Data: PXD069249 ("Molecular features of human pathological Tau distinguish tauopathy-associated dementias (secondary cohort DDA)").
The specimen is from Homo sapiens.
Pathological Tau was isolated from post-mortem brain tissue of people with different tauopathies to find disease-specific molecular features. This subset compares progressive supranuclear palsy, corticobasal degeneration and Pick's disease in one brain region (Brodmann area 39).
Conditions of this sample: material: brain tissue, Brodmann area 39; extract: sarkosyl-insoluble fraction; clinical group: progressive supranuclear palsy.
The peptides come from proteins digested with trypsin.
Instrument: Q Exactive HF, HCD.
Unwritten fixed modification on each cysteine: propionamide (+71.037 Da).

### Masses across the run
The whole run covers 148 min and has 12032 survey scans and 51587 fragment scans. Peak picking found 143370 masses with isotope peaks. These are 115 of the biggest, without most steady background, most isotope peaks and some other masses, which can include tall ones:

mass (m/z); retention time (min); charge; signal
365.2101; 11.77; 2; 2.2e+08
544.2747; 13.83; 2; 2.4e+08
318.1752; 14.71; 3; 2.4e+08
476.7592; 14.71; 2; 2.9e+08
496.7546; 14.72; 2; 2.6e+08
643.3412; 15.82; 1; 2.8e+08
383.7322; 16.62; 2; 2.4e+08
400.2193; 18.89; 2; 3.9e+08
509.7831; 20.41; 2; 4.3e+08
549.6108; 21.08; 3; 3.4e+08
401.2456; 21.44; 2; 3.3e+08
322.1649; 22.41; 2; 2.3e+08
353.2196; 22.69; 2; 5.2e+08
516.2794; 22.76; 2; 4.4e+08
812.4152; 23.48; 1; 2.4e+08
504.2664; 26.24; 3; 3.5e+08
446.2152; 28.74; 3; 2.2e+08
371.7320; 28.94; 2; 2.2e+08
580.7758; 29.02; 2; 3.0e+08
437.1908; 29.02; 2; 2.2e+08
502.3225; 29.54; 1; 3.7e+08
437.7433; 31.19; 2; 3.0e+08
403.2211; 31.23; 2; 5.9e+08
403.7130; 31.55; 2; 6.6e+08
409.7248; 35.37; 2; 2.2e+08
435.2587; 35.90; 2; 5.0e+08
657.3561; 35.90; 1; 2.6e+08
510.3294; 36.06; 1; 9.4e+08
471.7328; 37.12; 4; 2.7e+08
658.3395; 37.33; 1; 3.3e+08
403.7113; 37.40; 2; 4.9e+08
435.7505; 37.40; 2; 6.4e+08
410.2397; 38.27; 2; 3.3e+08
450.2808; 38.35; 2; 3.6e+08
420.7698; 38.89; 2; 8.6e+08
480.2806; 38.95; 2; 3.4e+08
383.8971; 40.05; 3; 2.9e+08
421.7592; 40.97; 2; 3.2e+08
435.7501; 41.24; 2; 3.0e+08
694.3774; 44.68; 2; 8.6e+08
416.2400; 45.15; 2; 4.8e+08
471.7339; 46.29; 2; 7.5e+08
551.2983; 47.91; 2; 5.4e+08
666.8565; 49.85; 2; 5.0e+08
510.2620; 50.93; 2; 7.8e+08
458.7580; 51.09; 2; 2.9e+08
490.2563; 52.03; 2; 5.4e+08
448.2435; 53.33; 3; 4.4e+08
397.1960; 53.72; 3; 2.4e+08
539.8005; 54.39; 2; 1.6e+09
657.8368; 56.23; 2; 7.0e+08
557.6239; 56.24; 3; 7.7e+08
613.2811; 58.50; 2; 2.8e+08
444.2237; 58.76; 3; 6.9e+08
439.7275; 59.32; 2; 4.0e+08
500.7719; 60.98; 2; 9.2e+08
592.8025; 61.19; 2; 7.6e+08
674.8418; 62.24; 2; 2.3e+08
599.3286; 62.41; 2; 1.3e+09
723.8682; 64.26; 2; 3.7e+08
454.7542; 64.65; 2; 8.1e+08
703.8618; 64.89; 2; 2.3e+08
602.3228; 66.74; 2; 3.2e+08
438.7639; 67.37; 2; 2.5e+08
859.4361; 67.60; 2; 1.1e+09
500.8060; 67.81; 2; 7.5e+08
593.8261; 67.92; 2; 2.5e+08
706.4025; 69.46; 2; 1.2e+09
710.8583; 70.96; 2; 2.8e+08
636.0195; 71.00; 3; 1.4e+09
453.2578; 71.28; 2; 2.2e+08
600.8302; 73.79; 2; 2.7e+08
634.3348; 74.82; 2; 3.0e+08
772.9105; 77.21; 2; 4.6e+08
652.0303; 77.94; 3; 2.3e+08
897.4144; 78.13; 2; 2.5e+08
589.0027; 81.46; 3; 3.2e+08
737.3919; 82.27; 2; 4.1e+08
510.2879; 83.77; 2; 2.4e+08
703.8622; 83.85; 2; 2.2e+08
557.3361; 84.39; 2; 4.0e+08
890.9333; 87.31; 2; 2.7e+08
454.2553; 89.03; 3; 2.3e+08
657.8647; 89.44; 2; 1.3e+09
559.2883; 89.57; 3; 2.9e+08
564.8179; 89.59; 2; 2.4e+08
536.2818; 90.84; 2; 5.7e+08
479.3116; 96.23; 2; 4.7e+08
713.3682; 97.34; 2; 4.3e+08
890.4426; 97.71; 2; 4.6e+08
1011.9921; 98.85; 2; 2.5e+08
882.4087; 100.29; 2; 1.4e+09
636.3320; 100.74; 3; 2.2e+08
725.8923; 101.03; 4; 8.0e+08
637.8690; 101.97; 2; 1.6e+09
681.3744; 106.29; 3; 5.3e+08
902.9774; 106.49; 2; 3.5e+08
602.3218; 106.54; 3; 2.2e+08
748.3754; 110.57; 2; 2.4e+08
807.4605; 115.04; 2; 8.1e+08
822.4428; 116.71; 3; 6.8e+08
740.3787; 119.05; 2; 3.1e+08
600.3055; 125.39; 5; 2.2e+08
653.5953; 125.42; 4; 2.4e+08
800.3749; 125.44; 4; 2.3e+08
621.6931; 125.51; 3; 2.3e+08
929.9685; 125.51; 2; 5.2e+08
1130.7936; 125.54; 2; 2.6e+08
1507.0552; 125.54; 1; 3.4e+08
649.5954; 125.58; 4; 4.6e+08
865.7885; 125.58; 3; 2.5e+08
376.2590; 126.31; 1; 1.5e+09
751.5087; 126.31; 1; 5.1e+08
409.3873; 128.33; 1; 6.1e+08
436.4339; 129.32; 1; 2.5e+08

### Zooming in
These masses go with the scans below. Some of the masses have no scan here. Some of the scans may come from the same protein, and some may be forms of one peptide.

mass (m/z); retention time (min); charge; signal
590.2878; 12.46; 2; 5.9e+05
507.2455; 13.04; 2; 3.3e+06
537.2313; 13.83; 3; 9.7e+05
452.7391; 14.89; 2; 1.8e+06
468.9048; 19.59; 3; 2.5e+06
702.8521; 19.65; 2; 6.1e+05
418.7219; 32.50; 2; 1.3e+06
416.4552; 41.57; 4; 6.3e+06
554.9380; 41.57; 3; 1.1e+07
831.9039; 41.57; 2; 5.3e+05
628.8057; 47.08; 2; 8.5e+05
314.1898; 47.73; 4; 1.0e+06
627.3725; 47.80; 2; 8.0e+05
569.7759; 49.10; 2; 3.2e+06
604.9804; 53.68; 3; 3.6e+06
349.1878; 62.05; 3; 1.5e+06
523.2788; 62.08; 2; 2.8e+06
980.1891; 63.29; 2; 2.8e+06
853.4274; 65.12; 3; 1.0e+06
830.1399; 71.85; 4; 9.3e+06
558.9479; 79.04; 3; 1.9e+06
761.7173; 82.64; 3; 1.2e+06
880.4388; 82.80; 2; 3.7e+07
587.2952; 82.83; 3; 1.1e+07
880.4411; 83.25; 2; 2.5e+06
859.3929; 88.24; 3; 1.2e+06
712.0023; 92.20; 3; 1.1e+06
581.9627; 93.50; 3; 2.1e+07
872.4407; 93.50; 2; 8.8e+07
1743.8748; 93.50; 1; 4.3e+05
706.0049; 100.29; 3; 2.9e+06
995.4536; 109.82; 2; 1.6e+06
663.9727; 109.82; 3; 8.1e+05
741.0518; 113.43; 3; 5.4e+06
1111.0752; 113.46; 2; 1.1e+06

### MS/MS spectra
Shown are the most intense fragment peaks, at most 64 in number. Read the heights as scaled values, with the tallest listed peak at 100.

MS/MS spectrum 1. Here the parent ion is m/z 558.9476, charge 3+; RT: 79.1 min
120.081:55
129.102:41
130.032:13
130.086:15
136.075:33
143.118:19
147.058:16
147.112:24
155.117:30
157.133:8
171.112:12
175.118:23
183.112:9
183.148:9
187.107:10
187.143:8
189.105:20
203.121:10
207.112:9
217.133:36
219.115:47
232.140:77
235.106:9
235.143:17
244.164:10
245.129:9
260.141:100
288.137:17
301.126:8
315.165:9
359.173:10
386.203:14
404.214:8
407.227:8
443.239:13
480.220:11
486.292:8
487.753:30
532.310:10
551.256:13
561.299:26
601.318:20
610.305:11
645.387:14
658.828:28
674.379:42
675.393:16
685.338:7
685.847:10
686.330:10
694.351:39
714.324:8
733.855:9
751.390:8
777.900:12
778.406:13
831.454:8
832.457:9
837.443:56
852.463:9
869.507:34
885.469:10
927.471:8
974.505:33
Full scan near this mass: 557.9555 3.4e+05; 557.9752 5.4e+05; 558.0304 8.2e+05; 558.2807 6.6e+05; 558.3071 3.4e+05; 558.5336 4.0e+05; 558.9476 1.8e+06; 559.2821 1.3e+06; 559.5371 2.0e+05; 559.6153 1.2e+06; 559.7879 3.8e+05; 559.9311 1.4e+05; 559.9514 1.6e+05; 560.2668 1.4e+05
Candidate: CLAN[Deamidated]GGIHYITLDGR, 0.90
Protein: IgGFc-binding protein (FCGBP, Q9Y6R7)
Fragment annotation:
m/z 136.075: Imm-Y
m/z 143.118: internal-GI-CO
m/z 147.058: a1
m/z 171.112: internal-GI
m/z 175.118: y1
m/z 232.140: y2
m/z 260.141: a2
m/z 288.137: b2
m/z 301.126: internal-HY
m/z 359.173: b3
m/z 487.753: y8 2+
m/z 561.299: y5
m/z 601.318: y11 2+
m/z 658.828: y12 2+
m/z 674.379: y6
m/z 685.338: y13-H2O 2+
m/z 694.351: y13 2+
m/z 837.443: y7
m/z 974.505: y8

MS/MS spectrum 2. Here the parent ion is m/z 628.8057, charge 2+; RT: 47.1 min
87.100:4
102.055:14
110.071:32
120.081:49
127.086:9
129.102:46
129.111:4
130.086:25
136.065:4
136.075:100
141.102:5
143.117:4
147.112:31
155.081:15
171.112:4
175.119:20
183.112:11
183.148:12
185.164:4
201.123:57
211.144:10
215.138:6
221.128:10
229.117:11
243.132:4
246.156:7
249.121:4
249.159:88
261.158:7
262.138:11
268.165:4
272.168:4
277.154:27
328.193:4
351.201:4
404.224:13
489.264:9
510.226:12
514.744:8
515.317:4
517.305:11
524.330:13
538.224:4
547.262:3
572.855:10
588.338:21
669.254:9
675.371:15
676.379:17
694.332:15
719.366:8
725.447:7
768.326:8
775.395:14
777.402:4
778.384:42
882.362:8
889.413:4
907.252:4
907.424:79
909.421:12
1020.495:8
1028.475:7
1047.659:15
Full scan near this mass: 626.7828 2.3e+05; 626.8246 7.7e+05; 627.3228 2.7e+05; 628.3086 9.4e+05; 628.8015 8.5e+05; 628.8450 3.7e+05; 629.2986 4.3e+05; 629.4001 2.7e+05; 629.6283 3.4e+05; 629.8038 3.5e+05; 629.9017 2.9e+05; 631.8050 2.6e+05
Candidate: DIDGHMVNLDK, 0.90
Protein: Phospholipid hydroperoxide glutathione peroxidase GPX4 (GPX4, P36969)
Fragment annotation:
m/z 110.071: Imm-H
m/z 129.102: y1-H2O
m/z 130.086: y1-NH3
m/z 147.112: y1
m/z 201.123: a2
m/z 229.117: b2
m/z 262.138: y2
m/z 489.264: y4
m/z 510.226: a5
m/z 514.744: y9 2+
m/z 538.224: b5
m/z 588.338: y5
m/z 669.254: b6
m/z 719.366: y6
m/z 768.326: b7
m/z 882.362: b8
m/z 1028.475: y9

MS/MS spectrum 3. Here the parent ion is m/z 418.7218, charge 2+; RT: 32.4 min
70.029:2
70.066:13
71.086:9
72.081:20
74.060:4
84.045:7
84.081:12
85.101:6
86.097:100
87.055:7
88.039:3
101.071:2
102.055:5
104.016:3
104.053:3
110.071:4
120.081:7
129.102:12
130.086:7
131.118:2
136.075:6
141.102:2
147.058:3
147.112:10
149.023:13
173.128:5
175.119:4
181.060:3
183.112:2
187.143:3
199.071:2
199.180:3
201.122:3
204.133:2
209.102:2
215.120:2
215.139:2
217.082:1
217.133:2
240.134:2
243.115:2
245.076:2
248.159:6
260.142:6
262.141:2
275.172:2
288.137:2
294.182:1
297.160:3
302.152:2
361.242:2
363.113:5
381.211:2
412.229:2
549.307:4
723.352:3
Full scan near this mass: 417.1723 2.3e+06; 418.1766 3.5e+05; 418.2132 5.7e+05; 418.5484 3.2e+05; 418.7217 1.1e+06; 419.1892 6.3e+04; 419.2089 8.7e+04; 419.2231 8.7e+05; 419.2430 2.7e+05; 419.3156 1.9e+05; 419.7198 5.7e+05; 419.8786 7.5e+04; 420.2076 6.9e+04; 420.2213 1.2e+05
Candidate: LCGMLTK, 0.95
Protein: IgGFc-binding protein (FCGBP, Q9Y6R7)
Fragment annotation:
m/z 74.060: Imm-T
m/z 84.081: Imm-K-NH3
m/z 86.097: Imm-L/I
m/z 104.053: Imm-M
m/z 129.102: y1-H2O
m/z 130.086: y1-NH3
m/z 147.112: y1
m/z 187.143: internal-LT-CO
m/z 215.139: internal-LT
m/z 248.159: y2
m/z 260.142: a2
m/z 288.137: b2
m/z 302.152: internal-GML
m/z 361.242: y3
m/z 363.113: internal-CGM
m/z 549.307: y5
m/z 723.352: y6

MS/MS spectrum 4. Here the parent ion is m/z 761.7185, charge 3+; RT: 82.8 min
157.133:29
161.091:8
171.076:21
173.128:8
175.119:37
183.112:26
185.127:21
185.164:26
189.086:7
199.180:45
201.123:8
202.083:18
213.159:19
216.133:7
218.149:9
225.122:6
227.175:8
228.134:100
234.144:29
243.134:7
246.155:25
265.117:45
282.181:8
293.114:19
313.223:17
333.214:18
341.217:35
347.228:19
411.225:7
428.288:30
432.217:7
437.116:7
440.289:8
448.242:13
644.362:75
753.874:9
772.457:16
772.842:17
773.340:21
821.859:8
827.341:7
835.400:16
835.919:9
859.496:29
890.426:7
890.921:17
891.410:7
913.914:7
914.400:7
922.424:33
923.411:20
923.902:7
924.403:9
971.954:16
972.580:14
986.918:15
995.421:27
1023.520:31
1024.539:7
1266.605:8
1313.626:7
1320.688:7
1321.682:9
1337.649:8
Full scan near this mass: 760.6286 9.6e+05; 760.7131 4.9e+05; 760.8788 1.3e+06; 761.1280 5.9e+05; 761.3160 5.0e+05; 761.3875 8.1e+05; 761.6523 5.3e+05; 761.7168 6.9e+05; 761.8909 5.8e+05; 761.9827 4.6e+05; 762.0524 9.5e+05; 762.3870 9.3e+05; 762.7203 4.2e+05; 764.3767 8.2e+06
Candidate: GAVLVCDM[Oxidation]SSNFLSKPVDVSK, 0.99
Protein: Phosphoserine aminotransferase (PSAT1, Q9Y617)
Fragment annotation:
m/z 216.133: y2-H2O
m/z 228.134: b3
m/z 234.144: y2
m/z 313.223: a4
m/z 333.214: y3
m/z 341.217: b4
m/z 411.225: internal-PVDV
m/z 437.116: internal-CDM[Oxidation]
m/z 440.289: b5
m/z 448.242: y4
m/z 644.362: y6
m/z 772.457: y7
m/z 835.400: y15 2+
m/z 859.496: y8
m/z 913.914: y16-NH3 2+
m/z 922.424: y16 2+
m/z 971.954: y17 2+
m/z 972.580: y9

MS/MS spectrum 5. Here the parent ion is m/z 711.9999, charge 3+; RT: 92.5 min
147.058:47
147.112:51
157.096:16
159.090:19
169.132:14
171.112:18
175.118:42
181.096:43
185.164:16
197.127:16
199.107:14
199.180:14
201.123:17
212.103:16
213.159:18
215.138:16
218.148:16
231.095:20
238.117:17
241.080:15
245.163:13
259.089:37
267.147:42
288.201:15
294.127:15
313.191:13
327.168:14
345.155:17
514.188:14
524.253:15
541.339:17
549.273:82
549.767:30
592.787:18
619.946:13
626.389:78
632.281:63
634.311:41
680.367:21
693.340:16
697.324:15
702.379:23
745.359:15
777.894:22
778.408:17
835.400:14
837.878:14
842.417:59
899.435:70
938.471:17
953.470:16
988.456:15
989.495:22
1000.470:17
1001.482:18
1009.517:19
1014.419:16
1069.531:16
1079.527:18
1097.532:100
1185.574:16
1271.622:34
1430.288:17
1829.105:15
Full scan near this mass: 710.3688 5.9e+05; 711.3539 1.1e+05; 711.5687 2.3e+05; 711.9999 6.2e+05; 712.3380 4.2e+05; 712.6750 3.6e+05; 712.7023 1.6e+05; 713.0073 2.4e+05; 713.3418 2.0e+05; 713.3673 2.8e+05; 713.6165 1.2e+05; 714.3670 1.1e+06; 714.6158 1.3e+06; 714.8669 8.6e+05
Candidate: EEFCGLLSSPTGPLSSCHK, 0.99
Protein: IgGFc-binding protein (FCGBP, Q9Y6R7)
Fragment annotation:
m/z 147.112: y1
m/z 171.112: internal-GL
m/z 181.096: internal-PT-H2O
m/z 199.107: internal-PT
m/z 201.123: internal-LS
m/z 231.095: a2
m/z 241.080: b2-H2O
m/z 259.089: b2
m/z 267.147: y2-NH3
m/z 345.155: internal-CGL
m/z 549.273: y10 2+
m/z 592.787: y11 2+
m/z 632.281: y5
m/z 745.359: y6
m/z 777.894: y15 2+
m/z 842.417: y7
m/z 899.435: y8
m/z 938.471: y17 2+
m/z 1000.470: y9
m/z 1001.482: y9 isotope
m/z 1079.527: y10-H2O
m/z 1097.532: y10
m/z 1271.622: y12

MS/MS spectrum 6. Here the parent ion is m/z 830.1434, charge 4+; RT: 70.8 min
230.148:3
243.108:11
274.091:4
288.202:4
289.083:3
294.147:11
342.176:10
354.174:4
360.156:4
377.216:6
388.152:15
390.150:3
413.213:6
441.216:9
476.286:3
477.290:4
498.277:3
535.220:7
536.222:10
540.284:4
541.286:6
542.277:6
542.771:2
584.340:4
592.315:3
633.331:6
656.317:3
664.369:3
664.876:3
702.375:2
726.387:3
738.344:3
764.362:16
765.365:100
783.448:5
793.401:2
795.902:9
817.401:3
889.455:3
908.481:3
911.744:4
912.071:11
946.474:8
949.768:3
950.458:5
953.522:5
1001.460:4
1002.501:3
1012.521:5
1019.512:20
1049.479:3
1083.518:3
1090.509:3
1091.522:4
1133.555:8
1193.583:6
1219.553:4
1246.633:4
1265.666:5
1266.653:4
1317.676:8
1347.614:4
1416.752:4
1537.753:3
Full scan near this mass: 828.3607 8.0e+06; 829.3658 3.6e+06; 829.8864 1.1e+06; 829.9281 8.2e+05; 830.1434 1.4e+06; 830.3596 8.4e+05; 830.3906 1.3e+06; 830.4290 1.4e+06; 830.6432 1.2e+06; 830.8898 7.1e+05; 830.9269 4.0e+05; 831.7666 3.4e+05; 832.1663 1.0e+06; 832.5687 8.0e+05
Candidate: unassigned
A peptide near this m/z would explain some peaks: NQVALNPQNTVFDAK (2+, m/z 829.93): b2 243.108, b3 342.176, b4 413.213, y9 1019.512, y10 1133.555, y12 1317.676, y13 1416.752

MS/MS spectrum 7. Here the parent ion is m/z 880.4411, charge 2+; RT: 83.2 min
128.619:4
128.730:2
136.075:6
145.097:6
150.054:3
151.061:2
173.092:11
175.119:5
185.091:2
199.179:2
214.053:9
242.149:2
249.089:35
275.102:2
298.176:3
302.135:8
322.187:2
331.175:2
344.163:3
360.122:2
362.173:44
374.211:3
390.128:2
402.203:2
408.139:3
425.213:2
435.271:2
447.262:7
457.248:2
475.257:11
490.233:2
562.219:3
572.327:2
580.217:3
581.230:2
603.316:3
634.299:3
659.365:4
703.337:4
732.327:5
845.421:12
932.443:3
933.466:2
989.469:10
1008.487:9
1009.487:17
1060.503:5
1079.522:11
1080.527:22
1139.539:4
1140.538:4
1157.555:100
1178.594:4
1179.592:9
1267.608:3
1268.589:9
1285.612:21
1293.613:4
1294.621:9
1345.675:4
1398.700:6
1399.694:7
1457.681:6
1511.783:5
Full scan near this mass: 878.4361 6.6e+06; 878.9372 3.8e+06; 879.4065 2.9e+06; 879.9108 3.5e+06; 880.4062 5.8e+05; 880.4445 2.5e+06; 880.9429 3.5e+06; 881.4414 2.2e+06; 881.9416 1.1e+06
Candidate: TM[Oxidation]LLQPAGSLGSYSYR, 0.99
Protein: Prostaglandin-H2 D-isomerase (PTGDS, P41222)
Fragment annotation:
m/z 136.075: Imm-Y
m/z 175.119: y1
m/z 185.091: b2-CH4SO
m/z 242.149: internal-LQ
m/z 249.089: b2
m/z 298.176: b3-CH4SO
m/z 344.163: b3-H2O
m/z 362.173: b3
m/z 374.211: internal-M[Oxidation]LL
m/z 425.213: y3
m/z 447.262: a4
m/z 457.248: b4-H2O
m/z 475.257: b4
m/z 603.316: b5
m/z 634.299: y12-H2O 2+
m/z 732.327: y6
m/z 932.443: y8
m/z 989.469: y9
m/z 1060.503: y10
m/z 1139.539: y11-H2O
m/z 1140.538: y11-NH3
m/z 1157.555: y11
m/z 1267.608: y12-H2O
m/z 1268.589: y12-NH3
m/z 1285.612: y12
m/z 1398.700: y13
m/z 1399.694: y13 isotope
m/z 1511.783: y14

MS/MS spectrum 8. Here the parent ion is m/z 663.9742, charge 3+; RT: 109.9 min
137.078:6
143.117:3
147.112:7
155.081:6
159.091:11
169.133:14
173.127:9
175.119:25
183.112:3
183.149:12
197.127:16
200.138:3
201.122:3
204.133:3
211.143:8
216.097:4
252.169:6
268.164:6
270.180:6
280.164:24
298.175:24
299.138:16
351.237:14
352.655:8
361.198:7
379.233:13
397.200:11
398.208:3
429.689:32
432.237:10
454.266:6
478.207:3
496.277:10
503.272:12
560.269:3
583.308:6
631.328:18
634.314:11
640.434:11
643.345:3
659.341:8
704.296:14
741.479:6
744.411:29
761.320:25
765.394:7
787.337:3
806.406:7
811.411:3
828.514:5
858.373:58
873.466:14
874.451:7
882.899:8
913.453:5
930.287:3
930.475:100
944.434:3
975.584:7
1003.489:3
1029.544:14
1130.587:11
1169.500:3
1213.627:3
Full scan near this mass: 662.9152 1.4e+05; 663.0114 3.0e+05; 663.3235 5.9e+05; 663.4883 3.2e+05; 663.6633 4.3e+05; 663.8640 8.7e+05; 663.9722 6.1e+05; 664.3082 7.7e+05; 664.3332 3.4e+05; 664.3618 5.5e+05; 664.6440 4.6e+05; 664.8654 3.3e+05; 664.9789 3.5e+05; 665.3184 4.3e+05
Candidate: YYPLGEVFYPGPECER, 0.90
Protein: IgGFc-binding protein (FCGBP, Q9Y6R7)
Fragment annotation:
m/z 175.119: y1
m/z 268.164: internal-PLG
m/z 299.138: a2
m/z 352.655: y5 2+
m/z 429.689: y7 2+
m/z 478.207: y3
m/z 496.277: internal-PLGEV
m/z 643.345: internal-PLGEVF
m/z 704.296: y5
m/z 761.320: y6
m/z 858.373: y7

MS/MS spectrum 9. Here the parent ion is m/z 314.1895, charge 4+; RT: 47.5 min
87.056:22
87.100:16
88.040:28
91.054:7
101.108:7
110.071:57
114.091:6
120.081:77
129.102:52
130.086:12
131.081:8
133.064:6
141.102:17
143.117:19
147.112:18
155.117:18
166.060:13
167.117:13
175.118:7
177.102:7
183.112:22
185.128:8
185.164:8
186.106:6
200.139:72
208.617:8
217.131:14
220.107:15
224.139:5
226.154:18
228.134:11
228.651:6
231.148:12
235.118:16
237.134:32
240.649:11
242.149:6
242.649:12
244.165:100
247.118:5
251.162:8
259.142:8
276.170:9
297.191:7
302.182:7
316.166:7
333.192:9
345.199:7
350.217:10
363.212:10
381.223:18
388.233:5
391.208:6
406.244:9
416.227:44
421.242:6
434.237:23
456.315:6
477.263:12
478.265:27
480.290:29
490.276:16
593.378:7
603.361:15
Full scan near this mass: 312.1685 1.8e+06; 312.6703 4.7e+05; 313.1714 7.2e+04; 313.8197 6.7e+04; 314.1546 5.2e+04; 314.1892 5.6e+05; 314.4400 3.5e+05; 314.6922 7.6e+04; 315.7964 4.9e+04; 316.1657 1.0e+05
Candidate: KFGTINIVHPK, 0.99
Protein: Phosphoserine aminotransferase (PSAT1, Q9Y617)
Fragment annotation:
m/z 87.056: Imm-N
m/z 101.108: a1
m/z 110.071: Imm-H
m/z 120.081: Imm-F
m/z 129.102: y1-H2O
m/z 130.086: y1-NH3
m/z 147.112: y1
m/z 200.139: internal-IN-CO
m/z 208.617: b4-H2O 2+
m/z 226.154: y2-H2O
m/z 228.134: internal-IN
m/z 235.118: internal-HP
m/z 237.134: internal-VH
m/z 240.649: y4 2+
m/z 244.165: y2
m/z 259.142: b2-NH3
m/z 276.170: b2
m/z 297.191: y5 2+
m/z 316.166: b3-NH3
m/z 333.192: b3
m/z 350.217: internal-IVH
m/z 363.212: y3-H2O
m/z 381.223: y3
m/z 406.244: a4
m/z 416.227: b4-H2O
m/z 434.237: b4
m/z 480.290: y4
m/z 593.378: y5

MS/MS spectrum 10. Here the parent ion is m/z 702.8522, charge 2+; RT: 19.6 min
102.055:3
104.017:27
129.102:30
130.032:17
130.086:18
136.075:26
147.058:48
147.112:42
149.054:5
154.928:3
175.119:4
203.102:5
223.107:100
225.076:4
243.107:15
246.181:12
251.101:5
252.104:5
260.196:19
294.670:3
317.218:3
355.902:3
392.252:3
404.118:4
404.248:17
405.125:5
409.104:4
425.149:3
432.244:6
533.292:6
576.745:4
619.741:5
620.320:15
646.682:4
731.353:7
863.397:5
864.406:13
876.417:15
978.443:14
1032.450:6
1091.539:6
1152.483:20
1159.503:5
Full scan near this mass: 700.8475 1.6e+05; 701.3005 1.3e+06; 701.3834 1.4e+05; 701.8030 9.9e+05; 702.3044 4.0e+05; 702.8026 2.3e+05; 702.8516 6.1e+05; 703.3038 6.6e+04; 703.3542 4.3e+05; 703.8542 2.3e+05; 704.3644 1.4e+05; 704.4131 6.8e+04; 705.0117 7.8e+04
Candidate: AGNASKDEIDSAVK, 0.99
Protein: Tryptophan--tRNA ligase, cytoplasmic (WARS1, P23381)
Fragment annotation:
m/z 102.055: Imm-E
m/z 129.102: y1-H2O
m/z 130.086: y1-NH3
m/z 147.112: y1
m/z 243.107: b3
m/z 246.181: y2
m/z 317.218: y3
m/z 404.248: y4
m/z 876.417: y8
m/z 1091.539: y10
m/z 1159.503: b12
Likely interfering peptide: SYCNDQSTGDIK (2+, m/z 701.30): b2 251.101, y2 260.196, b3 425.149, y4 432.244, y5 533.292, y6 620.320

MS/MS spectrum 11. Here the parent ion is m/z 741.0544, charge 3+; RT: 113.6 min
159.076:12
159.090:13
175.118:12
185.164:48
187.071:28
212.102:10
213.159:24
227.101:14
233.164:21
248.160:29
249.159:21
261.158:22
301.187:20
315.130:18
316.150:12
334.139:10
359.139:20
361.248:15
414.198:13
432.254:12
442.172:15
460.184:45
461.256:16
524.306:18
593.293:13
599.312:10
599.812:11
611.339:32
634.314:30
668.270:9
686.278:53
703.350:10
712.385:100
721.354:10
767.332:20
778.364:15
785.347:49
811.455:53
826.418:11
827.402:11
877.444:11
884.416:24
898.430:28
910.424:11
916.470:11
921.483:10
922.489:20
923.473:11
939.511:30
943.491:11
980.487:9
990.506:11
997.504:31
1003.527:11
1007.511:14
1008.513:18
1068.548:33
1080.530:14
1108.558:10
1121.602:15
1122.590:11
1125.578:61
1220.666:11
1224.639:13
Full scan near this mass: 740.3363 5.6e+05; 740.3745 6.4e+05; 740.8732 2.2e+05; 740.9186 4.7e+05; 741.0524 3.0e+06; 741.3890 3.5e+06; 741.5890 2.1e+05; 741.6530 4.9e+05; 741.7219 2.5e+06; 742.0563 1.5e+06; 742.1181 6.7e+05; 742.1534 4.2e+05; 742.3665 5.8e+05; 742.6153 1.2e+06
Candidate: LVPNM[Oxidation]TPEVVGEQVTSYLTK, 0.99
Protein: Cytosolic non-specific dipeptidase (CNDP2, Q96KP4)
Fragment annotation:
m/z 159.076: internal-GE-CO
m/z 185.164: a2
m/z 187.071: internal-GE
m/z 212.102: internal-PN
m/z 213.159: b2
m/z 227.101: internal-PE
m/z 248.160: y2
m/z 315.130: internal-GEQ
m/z 359.139: internal-PNM[Oxidation]
m/z 361.248: y3
m/z 414.198: internal-VGEQ
m/z 460.184: internal-PNM[Oxidation]T
m/z 461.256: y8-H2O 2+
m/z 524.306: y4
m/z 611.339: y5
m/z 686.278: internal-PNM[Oxidation]TPE
m/z 712.385: y6
m/z 811.455: y7
m/z 898.430: b8
m/z 922.489: y8-NH3
m/z 939.511: y8
m/z 980.487: b9-NH3
m/z 997.504: b9
m/z 1068.548: y9
m/z 1108.558: y10-NH3
m/z 1125.578: y10
m/z 1224.639: y11

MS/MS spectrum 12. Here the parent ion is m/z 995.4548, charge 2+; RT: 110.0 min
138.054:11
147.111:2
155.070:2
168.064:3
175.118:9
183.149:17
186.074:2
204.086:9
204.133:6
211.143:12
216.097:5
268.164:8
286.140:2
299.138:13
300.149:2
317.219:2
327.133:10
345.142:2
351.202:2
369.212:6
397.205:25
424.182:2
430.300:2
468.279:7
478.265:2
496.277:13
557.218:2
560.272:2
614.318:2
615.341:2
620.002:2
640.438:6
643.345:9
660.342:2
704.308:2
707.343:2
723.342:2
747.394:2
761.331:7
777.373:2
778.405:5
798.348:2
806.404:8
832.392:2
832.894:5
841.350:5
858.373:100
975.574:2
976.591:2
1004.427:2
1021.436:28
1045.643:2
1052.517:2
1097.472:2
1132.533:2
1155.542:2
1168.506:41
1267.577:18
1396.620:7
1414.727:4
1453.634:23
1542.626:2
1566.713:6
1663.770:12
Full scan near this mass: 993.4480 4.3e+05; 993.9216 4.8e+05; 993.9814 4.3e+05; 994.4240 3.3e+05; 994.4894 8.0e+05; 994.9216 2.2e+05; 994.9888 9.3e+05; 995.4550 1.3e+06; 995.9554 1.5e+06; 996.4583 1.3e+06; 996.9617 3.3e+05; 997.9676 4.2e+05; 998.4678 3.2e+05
Same neutral mass as scan 8, at another charge and at about the same time. Shared peaks include that scan's y1, y5, y6 and y7.
Candidate: YYPLGEVFYPGPECER, 0.99
Protein: IgGFc-binding protein (FCGBP, Q9Y6R7)
Fragment annotation:
m/z 175.118: y1
m/z 183.149: internal-PL-CO
m/z 211.143: internal-PL
m/z 268.164: internal-PLG
m/z 286.140: internal-GEV
m/z 299.138: a2
m/z 327.133: b2
m/z 397.205: internal-PLGE
m/z 424.182: b3
m/z 496.277: internal-PLGEV
m/z 643.345: internal-PLGEVF
m/z 704.308: y5
m/z 723.342: b6
m/z 761.331: y6
m/z 832.392: y14 2+
m/z 832.894: y14 2+ isotope
m/z 841.350: y7-NH3
m/z 858.373: y7
m/z 1021.436: y8
m/z 1132.533: b9
m/z 1168.506: y9
m/z 1267.577: y10
m/z 1396.620: y11
m/z 1453.634: y12
m/z 1566.713: y13
m/z 1663.770: y14

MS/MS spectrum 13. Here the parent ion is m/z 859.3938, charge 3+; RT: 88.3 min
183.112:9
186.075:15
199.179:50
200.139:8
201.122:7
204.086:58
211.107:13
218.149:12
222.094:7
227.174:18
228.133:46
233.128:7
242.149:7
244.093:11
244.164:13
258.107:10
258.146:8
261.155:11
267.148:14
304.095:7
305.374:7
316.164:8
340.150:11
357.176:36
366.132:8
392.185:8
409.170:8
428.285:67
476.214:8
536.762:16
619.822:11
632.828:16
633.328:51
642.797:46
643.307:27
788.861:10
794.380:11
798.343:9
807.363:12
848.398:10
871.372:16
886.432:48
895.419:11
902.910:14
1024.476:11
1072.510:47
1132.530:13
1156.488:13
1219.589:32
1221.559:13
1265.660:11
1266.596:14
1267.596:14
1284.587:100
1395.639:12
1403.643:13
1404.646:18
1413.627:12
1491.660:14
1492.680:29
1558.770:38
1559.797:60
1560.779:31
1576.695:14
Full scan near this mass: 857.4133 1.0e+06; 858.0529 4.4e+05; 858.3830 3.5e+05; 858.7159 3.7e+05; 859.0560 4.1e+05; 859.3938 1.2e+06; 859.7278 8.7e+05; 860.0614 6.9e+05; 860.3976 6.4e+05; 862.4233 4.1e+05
Candidate: LNECLQEVYEPDWPGRDEANK, 0.90
Protein: Myc box-dependent-interacting protein 1 (BIN1, O00499)
Fragment annotation:
m/z 200.139: a2
m/z 211.107: b2-NH3
m/z 228.133: b2
m/z 261.155: y2
m/z 340.150: b3-NH3
m/z 357.176: b3
m/z 536.762: y9 2+
m/z 642.797: y11 2+
m/z 788.861: y13 2+
m/z 886.432: y8
m/z 902.910: y15 2+
m/z 1072.510: y9
m/z 1266.596: y11-H2O
m/z 1267.596: y11-H2O isotope
m/z 1284.587: y11
m/z 1395.639: y12-H2O
m/z 1413.627: y12
m/z 1576.695: y13

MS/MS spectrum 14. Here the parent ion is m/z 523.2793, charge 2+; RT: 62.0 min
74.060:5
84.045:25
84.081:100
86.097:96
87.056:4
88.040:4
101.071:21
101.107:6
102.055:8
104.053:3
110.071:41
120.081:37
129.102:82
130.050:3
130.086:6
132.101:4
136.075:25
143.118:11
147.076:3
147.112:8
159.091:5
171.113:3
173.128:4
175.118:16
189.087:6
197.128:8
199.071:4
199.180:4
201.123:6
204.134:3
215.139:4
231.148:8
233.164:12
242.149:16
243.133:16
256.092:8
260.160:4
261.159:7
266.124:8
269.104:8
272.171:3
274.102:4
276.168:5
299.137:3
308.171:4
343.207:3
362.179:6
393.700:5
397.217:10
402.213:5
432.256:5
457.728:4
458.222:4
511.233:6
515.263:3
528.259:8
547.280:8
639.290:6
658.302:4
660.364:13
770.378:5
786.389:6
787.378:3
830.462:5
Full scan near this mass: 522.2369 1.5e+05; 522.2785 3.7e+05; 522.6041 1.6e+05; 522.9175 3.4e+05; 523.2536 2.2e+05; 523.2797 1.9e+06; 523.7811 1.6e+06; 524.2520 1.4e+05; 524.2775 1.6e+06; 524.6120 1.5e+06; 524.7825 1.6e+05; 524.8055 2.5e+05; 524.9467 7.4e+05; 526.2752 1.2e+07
Candidate: KFLEMHQL, 0.99
Protein: Phosphoserine aminotransferase (PSAT1, Q9Y617)
Fragment annotation:
m/z 84.045: Imm-E-H2O
m/z 84.081: Imm-K-NH3
m/z 86.097: Imm-L/I
m/z 101.071: Imm-Q
m/z 101.107: a1
m/z 102.055: Imm-E
m/z 104.053: Imm-M
m/z 110.071: Imm-H
m/z 120.081: Imm-F
m/z 132.101: y1
m/z 242.149: y2-H2O
m/z 243.133: y2-NH3
m/z 260.160: y2
m/z 276.168: b2
m/z 393.700: b6 2+
m/z 397.217: y3
m/z 457.728: b7 2+
m/z 511.233: y4-NH3
m/z 528.259: y4
m/z 639.290: y5-H2O
m/z 770.378: y6
m/z 786.389: b6

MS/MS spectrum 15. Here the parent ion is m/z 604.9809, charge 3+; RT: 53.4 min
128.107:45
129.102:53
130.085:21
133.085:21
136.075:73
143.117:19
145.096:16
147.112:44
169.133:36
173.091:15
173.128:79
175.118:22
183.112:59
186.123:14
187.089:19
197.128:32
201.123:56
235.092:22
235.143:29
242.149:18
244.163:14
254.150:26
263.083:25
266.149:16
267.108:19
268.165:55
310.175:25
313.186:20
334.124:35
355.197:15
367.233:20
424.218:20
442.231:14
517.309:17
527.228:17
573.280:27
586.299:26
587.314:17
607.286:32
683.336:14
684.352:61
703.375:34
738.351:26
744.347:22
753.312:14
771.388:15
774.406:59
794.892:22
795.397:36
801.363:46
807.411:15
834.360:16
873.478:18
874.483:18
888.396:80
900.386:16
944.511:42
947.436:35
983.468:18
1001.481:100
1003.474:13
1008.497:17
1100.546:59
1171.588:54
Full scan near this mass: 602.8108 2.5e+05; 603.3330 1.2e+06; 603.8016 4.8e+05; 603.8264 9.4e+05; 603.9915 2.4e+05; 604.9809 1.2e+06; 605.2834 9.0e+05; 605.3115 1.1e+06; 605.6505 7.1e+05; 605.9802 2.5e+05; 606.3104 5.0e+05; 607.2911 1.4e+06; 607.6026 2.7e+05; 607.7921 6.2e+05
Candidate: VTASSPVAVLSGHSCAQK, 0.99
Protein: IgGFc-binding protein (FCGBP, Q9Y6R7)
Fragment annotation:
m/z 129.102: y1-H2O
m/z 130.085: y1-NH3
m/z 145.096: internal-TA-CO
m/z 147.112: y1
m/z 169.133: internal-PV-CO
m/z 173.091: internal-TA
m/z 173.128: a2
m/z 183.112: b2-H2O
m/z 197.128: internal-PV
m/z 201.123: b2
m/z 244.163: a3
m/z 254.150: b3-H2O
m/z 268.165: internal-PVA
m/z 355.197: internal-SPVA
m/z 367.233: internal-PVAV
m/z 586.299: y11 2+
m/z 607.286: y5
m/z 684.352: y13 2+
m/z 744.347: y6
m/z 771.388: y15 2+
m/z 801.363: y7
m/z 888.396: y8
m/z 983.468: y9-H2O
m/z 1001.481: y9
m/z 1100.546: y10
m/z 1171.588: y11
Likely interfering peptide: MMAVAADTLQR (2+, m/z 603.80): y1 175.118, b3 334.124, y4 517.309, y6 703.375, y7 774.406, y8 873.478, y9 944.511

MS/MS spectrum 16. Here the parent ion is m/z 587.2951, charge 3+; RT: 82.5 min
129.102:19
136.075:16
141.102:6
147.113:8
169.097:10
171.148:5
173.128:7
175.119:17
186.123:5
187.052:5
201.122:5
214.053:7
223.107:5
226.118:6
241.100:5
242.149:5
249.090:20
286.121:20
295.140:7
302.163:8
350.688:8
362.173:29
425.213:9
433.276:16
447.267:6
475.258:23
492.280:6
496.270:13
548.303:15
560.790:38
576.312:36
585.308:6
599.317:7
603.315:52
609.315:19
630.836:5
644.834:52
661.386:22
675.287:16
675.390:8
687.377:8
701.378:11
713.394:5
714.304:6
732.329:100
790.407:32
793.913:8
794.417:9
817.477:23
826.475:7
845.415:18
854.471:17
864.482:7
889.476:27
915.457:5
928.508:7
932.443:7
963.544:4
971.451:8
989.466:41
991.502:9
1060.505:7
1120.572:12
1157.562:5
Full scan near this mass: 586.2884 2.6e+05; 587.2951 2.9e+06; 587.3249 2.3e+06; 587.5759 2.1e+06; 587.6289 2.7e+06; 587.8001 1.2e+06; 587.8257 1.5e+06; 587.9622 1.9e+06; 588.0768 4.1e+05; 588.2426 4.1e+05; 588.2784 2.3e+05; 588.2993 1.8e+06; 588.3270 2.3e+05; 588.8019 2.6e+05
Same neutral mass as scan 7, in a different charge state. The peaks in common include scan 7's b5, y1, y3, y6, y8, y9, y10 and y11.
Candidate: TM[Oxidation]LLQPAGSLGSYSYR, 0.99
Protein: Prostaglandin-H2 D-isomerase (PTGDS, P41222)
Fragment annotation:
m/z 136.075: Imm-Y
m/z 175.119: y1
m/z 226.118: internal-PAG
m/z 249.090: b2
m/z 362.173: b3
m/z 425.213: y3
m/z 475.258: b4
m/z 585.308: b5-H2O
m/z 603.315: b5
m/z 732.329: y6
m/z 845.415: y7
m/z 915.457: b9
m/z 932.443: y8
m/z 971.451: y9-H2O
m/z 989.466: y9
m/z 1060.505: y10
m/z 1157.562: y11

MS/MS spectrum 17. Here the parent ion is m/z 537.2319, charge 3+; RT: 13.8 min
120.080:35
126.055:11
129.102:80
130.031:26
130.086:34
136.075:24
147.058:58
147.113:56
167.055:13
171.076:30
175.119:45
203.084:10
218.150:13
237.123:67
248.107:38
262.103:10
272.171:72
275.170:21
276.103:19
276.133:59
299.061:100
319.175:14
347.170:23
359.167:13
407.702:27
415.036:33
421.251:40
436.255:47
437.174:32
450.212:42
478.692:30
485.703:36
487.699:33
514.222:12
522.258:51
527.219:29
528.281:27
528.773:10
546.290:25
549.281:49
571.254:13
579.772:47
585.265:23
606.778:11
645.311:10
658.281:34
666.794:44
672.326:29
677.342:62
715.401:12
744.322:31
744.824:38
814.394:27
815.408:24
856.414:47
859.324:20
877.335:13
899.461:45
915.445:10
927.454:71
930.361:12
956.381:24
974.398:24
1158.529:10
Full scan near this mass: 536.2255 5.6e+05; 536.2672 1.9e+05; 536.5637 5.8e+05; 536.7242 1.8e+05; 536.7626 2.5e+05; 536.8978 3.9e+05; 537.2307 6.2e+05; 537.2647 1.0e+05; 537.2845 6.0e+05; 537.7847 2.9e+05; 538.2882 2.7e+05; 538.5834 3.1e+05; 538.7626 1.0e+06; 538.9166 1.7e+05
Candidate: CTCN[Deamidated]GATHQVTCR picked at isotope +2, 0.90
Protein: IgGFc-binding protein (FCGBP, Q9Y6R7)
Fragment annotation:
m/z 147.058: a1
m/z 175.119: y1
m/z 248.107: a2
m/z 276.103: b2
m/z 407.702: y6 2+
m/z 450.212: y3
m/z 522.258: y9 2+
m/z 549.281: y4
m/z 571.254: y10-NH3 2+
m/z 579.772: y10 2+
m/z 658.281: y11-NH3 2+
m/z 666.794: y11 2+
m/z 677.342: y5
m/z 814.394: y6
m/z 915.445: y7
m/z 1158.529: y10

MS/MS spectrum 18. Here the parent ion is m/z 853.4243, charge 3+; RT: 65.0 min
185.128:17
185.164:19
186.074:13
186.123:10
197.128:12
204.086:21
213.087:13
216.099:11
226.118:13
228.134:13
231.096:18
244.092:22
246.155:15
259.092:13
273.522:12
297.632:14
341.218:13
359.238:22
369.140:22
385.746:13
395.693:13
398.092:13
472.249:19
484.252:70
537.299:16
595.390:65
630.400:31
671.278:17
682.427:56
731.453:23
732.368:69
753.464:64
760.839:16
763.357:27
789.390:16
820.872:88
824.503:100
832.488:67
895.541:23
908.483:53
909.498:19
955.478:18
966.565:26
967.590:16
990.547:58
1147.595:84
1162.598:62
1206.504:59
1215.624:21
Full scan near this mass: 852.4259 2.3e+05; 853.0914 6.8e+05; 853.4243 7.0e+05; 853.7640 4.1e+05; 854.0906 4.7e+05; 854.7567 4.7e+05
Candidate: no reliable match

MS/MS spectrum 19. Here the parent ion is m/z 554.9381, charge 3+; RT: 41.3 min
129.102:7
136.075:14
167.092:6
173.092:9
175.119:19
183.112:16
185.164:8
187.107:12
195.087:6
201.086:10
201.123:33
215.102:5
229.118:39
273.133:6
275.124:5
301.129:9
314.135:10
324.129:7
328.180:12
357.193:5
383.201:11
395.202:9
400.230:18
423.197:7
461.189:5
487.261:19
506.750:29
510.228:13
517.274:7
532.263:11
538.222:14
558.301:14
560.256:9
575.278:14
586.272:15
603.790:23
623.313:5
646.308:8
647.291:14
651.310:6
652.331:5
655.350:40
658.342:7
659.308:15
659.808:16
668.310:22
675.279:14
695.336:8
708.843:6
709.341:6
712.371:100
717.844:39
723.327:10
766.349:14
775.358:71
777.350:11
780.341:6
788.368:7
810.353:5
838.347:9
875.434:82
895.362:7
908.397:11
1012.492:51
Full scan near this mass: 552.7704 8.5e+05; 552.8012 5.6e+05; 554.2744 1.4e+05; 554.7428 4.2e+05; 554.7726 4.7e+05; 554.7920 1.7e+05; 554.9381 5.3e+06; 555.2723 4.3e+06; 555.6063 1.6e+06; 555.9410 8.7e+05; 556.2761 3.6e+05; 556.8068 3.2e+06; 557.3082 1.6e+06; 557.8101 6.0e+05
Candidate: IDVEGHHYGPASPQR, 0.99
Protein: Glycerophosphocholine cholinephosphodiesterase ENPP6 (ENPP6, Q6UWR7)
Fragment annotation:
m/z 136.075: Imm-Y
m/z 167.092: internal-GH-CO
m/z 175.119: y1
m/z 187.107: internal-DV-CO
m/z 195.087: internal-GH
m/z 201.123: a2
m/z 215.102: internal-DV
m/z 229.118: b2
m/z 273.133: internal-HY-CO
m/z 275.124: internal-HH
m/z 301.129: internal-HY
m/z 324.129: internal-EGH
m/z 383.201: y3-NH3
m/z 400.230: y3
m/z 423.197: internal-VEGH
m/z 461.189: internal-EGHH
m/z 487.261: y4
m/z 506.750: y9 2+
m/z 558.301: y5
m/z 575.278: y10 2+
m/z 603.790: y11 2+
m/z 623.313: a6
m/z 651.310: b6
m/z 655.350: y6
m/z 659.308: y12-H2O 2+
m/z 659.808: y12-H2O 2+ isotope
m/z 668.310: y12 2+
m/z 708.843: y13-H2O 2+
m/z 709.341: y13-H2O 2+ isotope
m/z 712.371: y7
m/z 717.844: y13 2+
m/z 766.349: y14-H2O 2+
m/z 775.358: y14 2+
m/z 788.368: b7
m/z 875.434: y8
m/z 1012.492: y9

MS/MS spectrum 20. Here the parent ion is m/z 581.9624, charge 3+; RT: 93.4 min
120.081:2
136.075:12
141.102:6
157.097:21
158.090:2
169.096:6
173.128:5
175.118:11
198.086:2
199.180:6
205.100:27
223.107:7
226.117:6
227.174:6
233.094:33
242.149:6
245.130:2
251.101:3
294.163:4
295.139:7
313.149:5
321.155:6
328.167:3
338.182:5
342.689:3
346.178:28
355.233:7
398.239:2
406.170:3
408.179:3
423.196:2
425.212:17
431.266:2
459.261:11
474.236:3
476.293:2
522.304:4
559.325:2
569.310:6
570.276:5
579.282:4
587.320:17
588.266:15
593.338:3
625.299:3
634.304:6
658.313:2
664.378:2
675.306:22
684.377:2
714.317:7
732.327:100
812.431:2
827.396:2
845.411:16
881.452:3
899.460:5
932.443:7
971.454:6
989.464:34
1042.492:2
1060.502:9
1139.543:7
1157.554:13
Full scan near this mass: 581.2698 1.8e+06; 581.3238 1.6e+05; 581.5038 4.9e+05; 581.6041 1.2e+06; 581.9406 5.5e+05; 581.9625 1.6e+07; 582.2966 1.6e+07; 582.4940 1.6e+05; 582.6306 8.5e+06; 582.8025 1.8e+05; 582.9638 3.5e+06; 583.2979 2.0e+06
Compared with scan 16, this peptide measures about 16.00 Da lighter. Recurring here: scan 16's y1, y3, y6, y7, y8, y9, y10 and y11. Shifted by that mass: scan 16's b2 to 233.094, b3 to 346.178, b4 to 459.261, b5 to 587.320, b9 to 899.460.
Candidate: TMLLQPAGSLGSYSYR, 0.99
Protein: Prostaglandin-H2 D-isomerase (PTGDS, P41222)
Fragment annotation:
m/z 136.075: Imm-Y
m/z 141.102: internal-PA-CO
m/z 158.090: y1-NH3
m/z 169.096: internal-PA
m/z 175.118: y1
m/z 199.180: internal-LL-CO
m/z 205.100: a2
m/z 223.107: internal-SY-CO
m/z 226.117: internal-QP
m/z 227.174: internal-LL
m/z 233.094: b2
m/z 242.149: internal-LQ
m/z 245.130: internal-ML
m/z 251.101: internal-SY
m/z 313.149: internal-PAGS
m/z 321.155: y2-NH3
m/z 328.167: b3-H2O
m/z 338.182: y2
m/z 346.178: b3
m/z 355.233: internal-LLQ
m/z 425.212: y3
m/z 431.266: a4
m/z 459.261: b4
m/z 559.325: a5
m/z 569.310: b5-H2O
m/z 579.282: y11 2+
m/z 587.320: b5
m/z 634.304: y12-H2O 2+
m/z 675.306: y5
m/z 684.377: b6
m/z 714.317: y6-H2O
m/z 732.327: y6
m/z 812.431: b8
m/z 827.396: y7-H2O
m/z 845.411: y7
m/z 881.452: b9-H2O
m/z 899.460: b9
m/z 932.443: y8
m/z 971.454: y9-H2O
m/z 989.464: y9
m/z 1042.492: y10-H2O
m/z 1060.502: y10
m/z 1139.543: y11-H2O
m/z 1157.554: y11

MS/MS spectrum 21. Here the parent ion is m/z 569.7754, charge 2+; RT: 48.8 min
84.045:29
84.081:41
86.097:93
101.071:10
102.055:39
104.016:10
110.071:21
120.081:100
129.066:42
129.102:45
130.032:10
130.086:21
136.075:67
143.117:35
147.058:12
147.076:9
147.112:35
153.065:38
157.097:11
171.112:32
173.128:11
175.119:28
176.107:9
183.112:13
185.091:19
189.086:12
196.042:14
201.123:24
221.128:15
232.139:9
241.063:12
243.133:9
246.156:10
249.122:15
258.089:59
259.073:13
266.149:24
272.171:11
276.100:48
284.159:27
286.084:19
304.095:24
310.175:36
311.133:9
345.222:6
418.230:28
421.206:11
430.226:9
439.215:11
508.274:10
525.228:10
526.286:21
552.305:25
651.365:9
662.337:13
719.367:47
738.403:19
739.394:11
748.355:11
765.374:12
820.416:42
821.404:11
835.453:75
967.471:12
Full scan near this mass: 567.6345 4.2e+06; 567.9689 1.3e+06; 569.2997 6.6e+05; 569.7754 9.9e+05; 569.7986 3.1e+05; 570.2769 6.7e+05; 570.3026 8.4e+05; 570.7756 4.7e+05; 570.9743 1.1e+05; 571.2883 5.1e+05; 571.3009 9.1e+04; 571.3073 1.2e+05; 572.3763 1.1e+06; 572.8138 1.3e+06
Candidate: ECPSVLEYK, 0.99
Protein: Phosphoserine aminotransferase (PSAT1, Q9Y617)
Fragment annotation:
m/z 84.045: Imm-E-H2O
m/z 84.081: Imm-K-NH3
m/z 86.097: Imm-L/I
m/z 102.055: a1
m/z 129.102: y1-H2O
m/z 130.086: y1-NH3
m/z 136.075: Imm-Y
m/z 147.112: y1
m/z 266.149: internal-PSV-H2O
m/z 276.100: a2
m/z 284.159: internal-PSV
m/z 286.084: b2-H2O
m/z 304.095: b2
m/z 310.175: y2
m/z 418.230: y7 2+
m/z 421.206: y3-H2O
m/z 439.215: y3
m/z 526.286: internal-PSVLE
m/z 552.305: y4
m/z 651.365: y5
m/z 738.403: y6
m/z 835.453: y7

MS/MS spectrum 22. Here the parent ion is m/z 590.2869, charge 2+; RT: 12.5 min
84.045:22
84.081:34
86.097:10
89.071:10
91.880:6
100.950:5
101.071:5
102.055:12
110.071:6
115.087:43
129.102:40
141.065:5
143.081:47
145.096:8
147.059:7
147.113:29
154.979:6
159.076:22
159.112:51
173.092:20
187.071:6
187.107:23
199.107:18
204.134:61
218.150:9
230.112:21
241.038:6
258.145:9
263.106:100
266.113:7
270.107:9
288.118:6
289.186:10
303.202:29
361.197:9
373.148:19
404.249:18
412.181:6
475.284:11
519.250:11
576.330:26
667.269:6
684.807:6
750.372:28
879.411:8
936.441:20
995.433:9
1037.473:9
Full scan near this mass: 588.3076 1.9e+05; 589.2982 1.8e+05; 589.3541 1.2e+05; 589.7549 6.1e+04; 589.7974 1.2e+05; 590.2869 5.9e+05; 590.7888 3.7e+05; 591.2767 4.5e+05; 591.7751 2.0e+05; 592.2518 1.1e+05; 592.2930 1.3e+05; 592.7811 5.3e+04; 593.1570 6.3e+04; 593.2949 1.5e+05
Candidate: AATGECTATVGK, 0.99
Protein: Kininogen-1 (KNG1, P01042)
Fragment annotation:
m/z 84.045: Imm-E-H2O
m/z 84.081: Imm-K-NH3
m/z 102.055: Imm-E
m/z 115.087: a2
m/z 129.102: y1-H2O
m/z 141.065: internal-TG-H2O
m/z 143.081: b2
m/z 145.096: internal-AT-CO
m/z 147.113: y1
m/z 159.076: internal-TG
m/z 173.092: internal-AT
m/z 187.071: internal-GE
m/z 187.107: y2-NH3
m/z 204.134: y2
m/z 230.112: internal-ATG
m/z 258.145: internal-TVG
m/z 270.107: internal-TGE-H2O
m/z 288.118: internal-TGE
m/z 303.202: y3
m/z 404.249: y4
m/z 412.181: b5-H2O
m/z 475.284: y5
m/z 519.250: y10 2+
m/z 576.330: y6
m/z 750.372: y7
m/z 879.411: y8
m/z 936.441: y9
m/z 1037.473: y10

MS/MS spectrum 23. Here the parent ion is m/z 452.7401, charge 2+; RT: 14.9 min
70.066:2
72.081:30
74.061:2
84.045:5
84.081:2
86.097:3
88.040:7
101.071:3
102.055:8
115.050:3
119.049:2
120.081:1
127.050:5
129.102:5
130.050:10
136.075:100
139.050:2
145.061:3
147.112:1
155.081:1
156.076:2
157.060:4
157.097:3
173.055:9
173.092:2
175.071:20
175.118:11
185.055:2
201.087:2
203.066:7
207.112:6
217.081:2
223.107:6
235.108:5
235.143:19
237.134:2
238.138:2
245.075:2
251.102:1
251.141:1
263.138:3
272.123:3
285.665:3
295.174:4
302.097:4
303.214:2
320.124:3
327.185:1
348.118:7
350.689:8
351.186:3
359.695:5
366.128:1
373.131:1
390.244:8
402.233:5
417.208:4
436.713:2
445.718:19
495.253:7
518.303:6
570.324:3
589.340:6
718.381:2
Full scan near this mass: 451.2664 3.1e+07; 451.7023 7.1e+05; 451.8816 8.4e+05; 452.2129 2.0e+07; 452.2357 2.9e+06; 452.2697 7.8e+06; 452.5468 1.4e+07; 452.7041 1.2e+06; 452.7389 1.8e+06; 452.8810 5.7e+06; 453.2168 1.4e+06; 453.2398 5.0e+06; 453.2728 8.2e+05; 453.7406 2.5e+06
Candidate: SSPRCKR, 0.30; else other, 0.70
Protein: Endothelial cell-specific molecule 1 (ESM1, Q9NQ30), if the peptide is right
Fragment annotation:
m/z 70.066: Imm-P
m/z 84.081: Imm-K-NH3
m/z 157.060: b2-H2O
m/z 175.071: b2
m/z 175.118: y1
m/z 272.123: b3
m/z 303.214: y2

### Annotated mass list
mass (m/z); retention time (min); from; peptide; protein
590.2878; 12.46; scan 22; AATGECTATVGK; KNG1
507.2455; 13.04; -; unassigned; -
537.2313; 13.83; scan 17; CTCN[Deamidated]GATHQVTCR picked at isotope +2; FCGBP
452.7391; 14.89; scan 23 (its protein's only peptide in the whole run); SSPRCKR (only a guess); ESM1, if the peptide is right (rests on one peptide)
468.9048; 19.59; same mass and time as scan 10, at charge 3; AGNASKDEIDSAVK; WARS1
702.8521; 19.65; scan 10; AGNASKDEIDSAVK; WARS1
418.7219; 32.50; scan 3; LCGMLTK; FCGBP
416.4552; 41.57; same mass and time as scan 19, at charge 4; IDVEGHHYGPASPQR; ENPP6
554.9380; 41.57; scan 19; IDVEGHHYGPASPQR; ENPP6
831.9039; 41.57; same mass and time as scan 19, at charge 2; IDVEGHHYGPASPQR; ENPP6
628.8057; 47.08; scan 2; DIDGHMVNLDK; GPX4
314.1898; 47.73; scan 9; KFGTINIVHPK; PSAT1
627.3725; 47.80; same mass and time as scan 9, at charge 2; KFGTINIVHPK; PSAT1
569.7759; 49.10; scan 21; ECPSVLEYK; PSAT1
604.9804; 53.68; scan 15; VTASSPVAVLSGHSCAQK; FCGBP
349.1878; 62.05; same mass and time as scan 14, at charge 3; KFLEMHQL; PSAT1
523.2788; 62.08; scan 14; KFLEMHQL; PSAT1
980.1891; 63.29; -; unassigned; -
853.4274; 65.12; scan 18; unassigned; -
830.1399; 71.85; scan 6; unassigned; -
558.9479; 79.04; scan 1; CLAN[Deamidated]GGIHYITLDGR; FCGBP
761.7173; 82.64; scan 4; GAVLVCDM[Oxidation]SSNFLSKPVDVSK; PSAT1
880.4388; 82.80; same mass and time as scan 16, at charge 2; TM[Oxidation]LLQPAGSLGSYSYR; PTGDS
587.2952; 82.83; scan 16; TM[Oxidation]LLQPAGSLGSYSYR; PTGDS
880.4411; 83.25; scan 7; TM[Oxidation]LLQPAGSLGSYSYR; PTGDS
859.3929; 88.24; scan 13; LNECLQEVYEPDWPGRDEANK; BIN1
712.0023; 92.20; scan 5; EEFCGLLSSPTGPLSSCHK; FCGBP
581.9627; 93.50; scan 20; TMLLQPAGSLGSYSYR; PTGDS
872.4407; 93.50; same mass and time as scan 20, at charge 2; TMLLQPAGSLGSYSYR; PTGDS
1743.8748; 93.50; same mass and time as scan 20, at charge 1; TMLLQPAGSLGSYSYR; PTGDS
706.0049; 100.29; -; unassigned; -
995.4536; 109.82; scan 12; YYPLGEVFYPGPECER; FCGBP
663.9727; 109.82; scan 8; YYPLGEVFYPGPECER; FCGBP
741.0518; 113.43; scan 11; LVPNM[Oxidation]TPEVVGEQVTSYLTK; CNDP2
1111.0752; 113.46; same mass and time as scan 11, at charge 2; LVPNM[Oxidation]TPEVVGEQVTSYLTK; CNDP2

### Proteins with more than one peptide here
- Scans 1, 3, 5, 8, 12, 15 and 17: 6 peptides of IgGFc-binding protein (FCGBP, Q9Y6R7). These scans cover residues 214-231, 673-679, 824-836, 1458-1476, 4800-4815 and 4856-4870 of its 5405 residues.
- Scans 4, 9, 14 and 21: 4 peptides of Phosphoserine aminotransferase (PSAT1, Q9Y617). These scans cover residues 117-127, 170-190, 223-231 and 363-370 of its 370 residues.